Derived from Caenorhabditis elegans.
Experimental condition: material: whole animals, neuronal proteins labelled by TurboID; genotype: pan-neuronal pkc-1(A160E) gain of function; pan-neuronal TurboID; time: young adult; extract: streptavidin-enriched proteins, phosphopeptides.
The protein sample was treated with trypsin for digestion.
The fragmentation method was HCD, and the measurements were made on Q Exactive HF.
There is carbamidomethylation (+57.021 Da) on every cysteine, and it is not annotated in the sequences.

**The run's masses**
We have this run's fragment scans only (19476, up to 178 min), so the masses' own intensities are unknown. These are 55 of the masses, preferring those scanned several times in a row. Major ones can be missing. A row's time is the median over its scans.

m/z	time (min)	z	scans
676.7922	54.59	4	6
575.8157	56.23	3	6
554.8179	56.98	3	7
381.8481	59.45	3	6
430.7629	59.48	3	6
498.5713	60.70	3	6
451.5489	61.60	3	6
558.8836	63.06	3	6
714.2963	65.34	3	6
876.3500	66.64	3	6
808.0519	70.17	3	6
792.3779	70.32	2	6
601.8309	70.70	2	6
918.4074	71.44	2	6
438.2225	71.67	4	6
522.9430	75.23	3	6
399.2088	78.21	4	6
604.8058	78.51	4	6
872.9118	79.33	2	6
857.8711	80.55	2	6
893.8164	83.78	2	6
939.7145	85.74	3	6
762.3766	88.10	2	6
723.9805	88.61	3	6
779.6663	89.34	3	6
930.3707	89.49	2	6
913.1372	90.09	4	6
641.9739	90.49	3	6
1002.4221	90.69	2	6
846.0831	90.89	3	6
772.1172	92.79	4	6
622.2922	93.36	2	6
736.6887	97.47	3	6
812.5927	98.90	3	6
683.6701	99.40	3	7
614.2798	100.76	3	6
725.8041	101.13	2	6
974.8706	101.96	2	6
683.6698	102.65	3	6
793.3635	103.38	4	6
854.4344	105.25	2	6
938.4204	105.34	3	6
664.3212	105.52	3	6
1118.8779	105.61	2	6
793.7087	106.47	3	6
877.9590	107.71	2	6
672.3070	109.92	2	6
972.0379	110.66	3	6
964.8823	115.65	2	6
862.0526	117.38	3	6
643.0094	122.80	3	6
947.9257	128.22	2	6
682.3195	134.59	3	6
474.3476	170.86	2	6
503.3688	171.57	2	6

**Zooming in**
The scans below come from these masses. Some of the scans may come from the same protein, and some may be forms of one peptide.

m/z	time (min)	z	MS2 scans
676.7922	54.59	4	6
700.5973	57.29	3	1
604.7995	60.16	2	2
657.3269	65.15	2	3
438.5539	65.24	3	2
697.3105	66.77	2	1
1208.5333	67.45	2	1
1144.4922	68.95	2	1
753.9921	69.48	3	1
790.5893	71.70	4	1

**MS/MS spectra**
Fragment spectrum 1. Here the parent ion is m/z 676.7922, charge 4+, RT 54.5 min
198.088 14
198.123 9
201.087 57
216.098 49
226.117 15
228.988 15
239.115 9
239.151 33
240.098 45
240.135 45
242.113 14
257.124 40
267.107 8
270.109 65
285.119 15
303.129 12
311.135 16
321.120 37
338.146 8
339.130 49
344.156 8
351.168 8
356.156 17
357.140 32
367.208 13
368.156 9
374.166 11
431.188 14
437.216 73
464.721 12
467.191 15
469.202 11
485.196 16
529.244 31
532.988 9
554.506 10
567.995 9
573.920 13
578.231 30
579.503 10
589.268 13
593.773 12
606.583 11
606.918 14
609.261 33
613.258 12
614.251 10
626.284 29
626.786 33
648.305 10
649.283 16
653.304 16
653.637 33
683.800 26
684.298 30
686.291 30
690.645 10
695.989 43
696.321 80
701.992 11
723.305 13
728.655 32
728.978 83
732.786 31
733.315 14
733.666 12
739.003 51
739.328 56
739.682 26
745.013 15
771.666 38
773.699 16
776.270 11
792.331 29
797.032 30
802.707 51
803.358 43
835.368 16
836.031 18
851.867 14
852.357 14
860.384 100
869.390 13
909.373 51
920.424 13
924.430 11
Marked peaks:
m/z 201.087: b2
m/z 270.109: b3-H2O
m/z 285.119: int(SSQ-H2O)
m/z 303.129: int(SSQ)
m/z 344.156: int(SQQ)
m/z 357.140: b4-H2O
m/z 374.166: int(ASSQ)
m/z 431.188: int(SSQQ)
m/z 437.216: y3
m/z 469.202: int(PQQN(+0.98))
m/z 485.196: b5-H2O
m/z 529.244: y9-H3PO4++
m/z 578.231: y9++
m/z 606.583: y15+++
m/z 606.918: y15+++ isotope
m/z 609.261: y5
m/z 613.258: b6-H2O
m/z 614.251: b6-NH3
m/z 626.284: y11-H3PO4++
m/z 626.786: y11-H3PO4++ isotope
m/z 649.283: y16+++
m/z 683.800: y12-H3PO4++
m/z 684.298: y12-H3PO4++ isotope
m/z 732.786: y12++
m/z 776.270: y6
m/z 792.331: y7-H3PO4
m/z 835.368: y21+++
m/z 860.384: y15-H3PO4++
m/z 909.373: y15++
m/z 920.424: y8-H3PO4
m/z 924.430: y16-H3PO4++
Sequences that fit: {"EASSQQQKPQQN(+0.98)GHHKNS(+79.97)GDFDR": "90%"}

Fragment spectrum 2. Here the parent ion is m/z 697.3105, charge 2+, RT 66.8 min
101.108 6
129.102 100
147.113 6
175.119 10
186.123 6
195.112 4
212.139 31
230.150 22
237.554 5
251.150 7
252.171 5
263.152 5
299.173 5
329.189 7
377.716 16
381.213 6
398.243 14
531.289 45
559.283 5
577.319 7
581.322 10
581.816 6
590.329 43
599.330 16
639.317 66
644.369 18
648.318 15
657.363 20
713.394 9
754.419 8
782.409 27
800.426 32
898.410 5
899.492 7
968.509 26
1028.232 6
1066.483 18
Marked peaks:
m/z 101.108: a1
m/z 175.119: y1
m/z 212.139: b2-H2O
m/z 230.150: b2
m/z 299.173: b3-H3PO4
m/z 398.243: b4-H3PO4
m/z 531.289: y5
m/z 644.369: y6
m/z 648.318: precursor-H3PO4++
m/z 713.394: y7-H3PO4
m/z 800.426: y8-H3PO4
m/z 898.410: y8
m/z 899.492: y9-H3PO4
m/z 1066.483: y10-H3PO4
Sequences that fit: {"KTS(+79.97)VSS(+79.97)LPTSAR": "85%", "KTS(+79.97)VS(+79.97)SLPTSAR": "10%"}

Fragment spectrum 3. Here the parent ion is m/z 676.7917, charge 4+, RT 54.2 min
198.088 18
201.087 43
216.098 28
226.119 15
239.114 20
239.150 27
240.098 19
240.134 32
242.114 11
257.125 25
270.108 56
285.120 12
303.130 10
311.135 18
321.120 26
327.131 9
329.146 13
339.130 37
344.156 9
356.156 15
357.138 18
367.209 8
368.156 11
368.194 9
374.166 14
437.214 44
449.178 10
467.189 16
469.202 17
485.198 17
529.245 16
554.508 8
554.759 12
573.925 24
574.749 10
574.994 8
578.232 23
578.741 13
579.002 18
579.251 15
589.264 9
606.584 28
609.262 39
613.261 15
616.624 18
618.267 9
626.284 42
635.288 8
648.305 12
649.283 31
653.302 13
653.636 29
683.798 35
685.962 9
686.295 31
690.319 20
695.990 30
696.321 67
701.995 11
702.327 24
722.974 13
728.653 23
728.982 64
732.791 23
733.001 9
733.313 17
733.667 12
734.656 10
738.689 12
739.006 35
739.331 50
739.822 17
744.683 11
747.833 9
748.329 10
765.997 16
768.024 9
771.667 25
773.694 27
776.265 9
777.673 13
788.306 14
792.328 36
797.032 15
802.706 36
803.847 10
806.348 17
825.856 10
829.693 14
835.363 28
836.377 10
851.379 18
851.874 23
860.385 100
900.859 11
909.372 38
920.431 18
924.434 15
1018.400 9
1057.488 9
Same precursor as scan 1 and at about the same time. The peaks in common include scan 1's y5, y6, y9++, y12++, y15++, y15+++, y16+++ and y21+++.
Marked peaks:
m/z 201.087: b2
m/z 270.108: b3-H2O
m/z 285.120: int(SSQ-H2O)
m/z 303.130: int(SSQ)
m/z 344.156: int(SQQ)
m/z 357.138: b4-H2O
m/z 374.166: int(ASSQ)
m/z 437.214: y3
m/z 469.202: int(PQQN(+0.98))
m/z 485.198: b5-H2O
m/z 529.245: y9-H3PO4++
m/z 578.232: y9++
m/z 606.584: y15+++
m/z 609.262: y5
m/z 613.261: b6-H2O
m/z 626.284: y11-H3PO4++
m/z 649.283: y16+++
m/z 683.798: y12-H3PO4++
m/z 732.791: y12++
m/z 734.656: y18+++
m/z 747.833: y13-H3PO4++
m/z 748.329: y13-H3PO4++ isotope
m/z 776.265: y6
m/z 788.306: y13-NH3++
m/z 792.328: y7-H3PO4
m/z 806.348: y20+++
m/z 835.363: y21+++
m/z 860.385: y15-H3PO4++
m/z 900.859: y15-NH3++
m/z 909.372: y15++
m/z 920.431: y8-H3PO4
m/z 924.434: y16-H3PO4++
m/z 1018.400: y8
m/z 1057.488: y9-H3PO4
Sequences that fit: {"EASSQQQKPQQN(+0.98)GHHKNS(+79.97)GDFDR": "90%"}

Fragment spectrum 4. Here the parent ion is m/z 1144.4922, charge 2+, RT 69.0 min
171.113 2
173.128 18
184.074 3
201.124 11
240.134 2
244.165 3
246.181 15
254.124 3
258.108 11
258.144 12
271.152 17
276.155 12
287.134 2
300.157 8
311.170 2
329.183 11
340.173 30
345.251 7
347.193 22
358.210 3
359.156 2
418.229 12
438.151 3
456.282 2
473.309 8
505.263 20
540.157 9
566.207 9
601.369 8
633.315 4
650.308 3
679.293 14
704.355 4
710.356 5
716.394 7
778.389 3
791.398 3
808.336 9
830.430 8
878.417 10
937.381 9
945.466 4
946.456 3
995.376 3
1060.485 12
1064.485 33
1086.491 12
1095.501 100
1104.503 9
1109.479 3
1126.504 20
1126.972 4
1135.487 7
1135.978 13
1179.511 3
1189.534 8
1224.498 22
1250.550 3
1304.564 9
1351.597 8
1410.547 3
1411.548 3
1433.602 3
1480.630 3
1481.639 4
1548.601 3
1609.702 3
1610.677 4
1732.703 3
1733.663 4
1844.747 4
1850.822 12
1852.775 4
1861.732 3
Marked peaks:
m/z 254.124: b2-NH3
m/z 258.144: y2-H2O
m/z 271.152: b2
m/z 276.155: y2
m/z 287.134: int(SAQ)
m/z 329.183: y3-H2O
m/z 340.173: b3-H3PO4
m/z 347.193: y3
m/z 359.156: int(SAAE)
m/z 418.229: y4
m/z 438.151: b3
m/z 505.263: y5
m/z 566.207: b5
m/z 633.315: y6
m/z 679.293: b6
m/z 704.355: y7
m/z 710.356: b7-H3PO4
m/z 791.398: y8
m/z 808.336: b7
m/z 878.417: y9
m/z 937.381: b8
m/z 1064.485: y11
m/z 1095.501: precursor-H3PO4++
m/z 1126.504: b11-H3PO4
m/z 1135.487: precursor-H2O++
m/z 1135.978: precursor-NH3++
m/z 1179.511: y12
m/z 1224.498: b11
m/z 1250.550: y13
m/z 1351.597: y14
m/z 1410.547: b13
m/z 1411.548: b13 isotope
m/z 1480.630: y15
m/z 1481.639: y15 isotope
m/z 1609.702: y16
m/z 1850.822: y19
Sequences that fit: {"RNS(+79.97)GAIEETADGESSAQSAAEK": "99%"}

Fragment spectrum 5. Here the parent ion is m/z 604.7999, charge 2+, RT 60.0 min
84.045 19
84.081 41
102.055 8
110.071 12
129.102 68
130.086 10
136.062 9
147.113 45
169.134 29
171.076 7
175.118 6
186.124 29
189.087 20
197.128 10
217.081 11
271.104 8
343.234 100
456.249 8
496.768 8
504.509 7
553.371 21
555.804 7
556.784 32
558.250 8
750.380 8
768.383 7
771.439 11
Marked peaks:
m/z 84.045: immonium E-H2O
m/z 84.081: immonium K-NH3
m/z 102.055: immonium E
m/z 129.102: y1-H2O
m/z 130.086: y1-NH3
m/z 147.113: y1
m/z 169.134: int(PV-CO)
m/z 186.124: int(GK)
m/z 189.087: a2
m/z 197.128: int(PV)
m/z 217.081: b2
m/z 343.234: y3
m/z 496.768: y9++
m/z 553.371: y5
m/z 558.250: b6-H3PO4
m/z 768.383: b8-H3PO4
Sequences that fit: {"SEGKSS(+79.97)PIPVK": "60%", "SEGKS(+79.97)SPIPVK": "25%"}

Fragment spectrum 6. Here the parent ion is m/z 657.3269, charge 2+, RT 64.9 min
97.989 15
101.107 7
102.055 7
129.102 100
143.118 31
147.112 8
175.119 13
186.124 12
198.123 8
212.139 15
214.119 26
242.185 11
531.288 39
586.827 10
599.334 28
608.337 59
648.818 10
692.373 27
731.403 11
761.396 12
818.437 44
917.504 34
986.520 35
Against scan 2, the neutral mass is about 79.97 Da lighter. Recurring here: scan 2's y1 and y5. Shifted by that mass: that scan's y8 to 818.437.
Marked peaks:
m/z 101.107: a1
m/z 175.119: y1
m/z 212.139: b2-H2O
m/z 531.288: y5
m/z 608.337: precursor-H3PO4++
m/z 648.818: precursor-NH3++
m/z 731.403: y7
m/z 818.437: y8
m/z 917.504: y9
m/z 986.520: y10-H3PO4
Sequences that fit: {"KTS(+79.97)VSSLPTSAR": "90%", "KT(+79.97)SVSSLPTSAR": "10%"}

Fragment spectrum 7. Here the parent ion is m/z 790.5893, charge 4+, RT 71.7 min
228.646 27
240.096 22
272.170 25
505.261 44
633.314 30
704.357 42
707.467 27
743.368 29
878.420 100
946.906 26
Marked peaks:
m/z 505.261: y5
m/z 633.314: y6
m/z 704.357: y7
m/z 878.420: y9
Sequences that fit: {"N(+0.98)GET(+79.97)PTDRRNSGAIEETADGESSAQSAAEK": "35%", "NGET(+79.97)PTDRRNSGAIEETADGESSAQSAAEK via the M+1 peak": "10%", "something unlisted": "55%"}

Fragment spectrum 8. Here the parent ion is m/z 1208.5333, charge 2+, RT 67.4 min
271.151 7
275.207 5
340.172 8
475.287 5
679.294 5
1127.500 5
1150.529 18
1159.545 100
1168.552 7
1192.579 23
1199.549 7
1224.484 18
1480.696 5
Compared with scan 4, the neutral mass is about 128.08 Da heavier. Shared peaks include that scan's b2, b6 and b11. Shifted by that mass: scan 4's y3 to 475.287 (y4 here), y11 to 1192.579 (y12 here).
Marked peaks:
m/z 271.151: b2
m/z 275.207: y2
m/z 340.172: b3-H3PO4
m/z 475.287: y4
m/z 679.294: b6
m/z 1159.545: precursor-H3PO4++
m/z 1192.579: y12
m/z 1224.484: b11
Sequences that fit: {"RNS(+79.97)GAIEETADGESSAQSAAEKK": "85%", "something unlisted": "15%"}

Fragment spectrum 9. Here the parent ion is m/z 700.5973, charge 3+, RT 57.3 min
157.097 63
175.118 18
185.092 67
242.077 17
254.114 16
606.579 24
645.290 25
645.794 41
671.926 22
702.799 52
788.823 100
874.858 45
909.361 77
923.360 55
Marked peaks:
m/z 157.097: a2
m/z 175.118: y1
m/z 185.092: b2
m/z 254.114: b3-H3PO4
m/z 645.290: y10++
m/z 702.799: y11++
m/z 788.823: y13++
m/z 874.858: y15++
m/z 909.361: y16-H3PO4++
Sequences that fit: {"SPS(+79.97)GDGDDEENEEARQER": "90%"}

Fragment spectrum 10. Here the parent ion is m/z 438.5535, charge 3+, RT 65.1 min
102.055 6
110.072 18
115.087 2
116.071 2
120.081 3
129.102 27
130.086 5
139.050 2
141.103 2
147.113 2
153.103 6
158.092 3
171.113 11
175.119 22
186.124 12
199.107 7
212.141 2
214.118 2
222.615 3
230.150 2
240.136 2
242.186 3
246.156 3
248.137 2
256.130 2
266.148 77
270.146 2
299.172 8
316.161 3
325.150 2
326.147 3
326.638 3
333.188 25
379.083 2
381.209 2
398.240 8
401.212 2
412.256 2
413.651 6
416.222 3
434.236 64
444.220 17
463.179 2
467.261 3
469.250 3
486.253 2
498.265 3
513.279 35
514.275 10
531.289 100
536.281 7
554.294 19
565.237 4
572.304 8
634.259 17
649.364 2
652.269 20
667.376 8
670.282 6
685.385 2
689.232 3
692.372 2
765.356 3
Against scan 2, this peptide measures about 79.97 Da lighter. Shared peaks include scan 2's b2, y1 and y5.
Marked peaks:
m/z 158.092: y1-NH3
m/z 171.113: int(PT-CO)
m/z 175.119: y1
m/z 199.107: int(PT)
m/z 212.141: b2-H2O
m/z 230.150: b2
m/z 246.156: y2
m/z 266.148: y5++
m/z 299.172: b3-H3PO4
m/z 316.161: y3-NH3
m/z 326.638: b6-H2O++
m/z 333.188: y3
m/z 398.240: b4-H3PO4
m/z 401.212: y8-NH3++
m/z 416.222: y4-H2O
m/z 434.236: y4
m/z 513.279: y5-H2O
m/z 531.289: y5
m/z 565.237: b5-H2O
m/z 572.304: b6-H3PO4
m/z 652.269: b6-H2O
m/z 670.282: b6
m/z 685.385: b7-H3PO4
m/z 765.356: b7-H2O
Sequences that fit: {"KTS(+79.97)VSSLPTSAR": "85%", "KTSVS(+79.97)SLPTSAR": "5%", "KT(+79.97)SVSSLPTSAR": "5%"}

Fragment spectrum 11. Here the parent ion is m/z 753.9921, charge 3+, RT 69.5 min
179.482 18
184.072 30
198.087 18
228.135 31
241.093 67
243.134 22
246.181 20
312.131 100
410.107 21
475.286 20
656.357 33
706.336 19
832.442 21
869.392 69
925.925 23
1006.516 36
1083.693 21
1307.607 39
Marked peaks:
m/z 184.072: b2-H3PO4
m/z 241.093: b3-H3PO4
m/z 243.134: int(IE)
m/z 312.131: b4-H3PO4
m/z 410.107: b4
m/z 475.286: y4
m/z 869.392: y17++
m/z 925.925: y18++
m/z 1006.516: y10
m/z 1307.607: y13
Sequences that fit: {"NS(+79.97)GAIEETADGESSAQSAAEKK": "90%"}

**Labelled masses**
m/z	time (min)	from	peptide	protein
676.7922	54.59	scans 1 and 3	EASSQQQKPQQN(+0.98)GHHKNS(+79.97)GDFDR	unc-33
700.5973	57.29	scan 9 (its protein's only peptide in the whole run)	SPS(+79.97)GDGDDEENEEARQER	cogc-4 (rests on one peptide)
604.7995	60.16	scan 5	SEGKSS(+79.97)PIPVK (site uncertain)	unc-33
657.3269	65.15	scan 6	KTS(+79.97)VSSLPTSAR (site uncertain)	unc-33
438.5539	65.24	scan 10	KTS(+79.97)VSSLPTSAR (site uncertain)	unc-33
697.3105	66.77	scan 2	KTS(+79.97)VSS(+79.97)LPTSAR (site uncertain)	unc-33
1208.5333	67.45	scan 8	RNS(+79.97)GAIEETADGESSAQSAAEKK	unc-33
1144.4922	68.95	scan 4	RNS(+79.97)GAIEETADGESSAQSAAEK	unc-33
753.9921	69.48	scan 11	NS(+79.97)GAIEETADGESSAQSAAEKK	unc-33
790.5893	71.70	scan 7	N(+0.98)GET(+79.97)PTDRRNSGAIEETADGESSAQSAAEK (only a guess)	unc-33, if the peptide is right

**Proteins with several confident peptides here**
- Scans 1, 2, 3, 4, 5, 6, 8, 10 and 11: 6 peptides of Protein unc-33 (unc-33, Q01630). These scans cover residues 86-108, 297-319 and 800-822 of its 854 residues. Scan 7 may belong here too.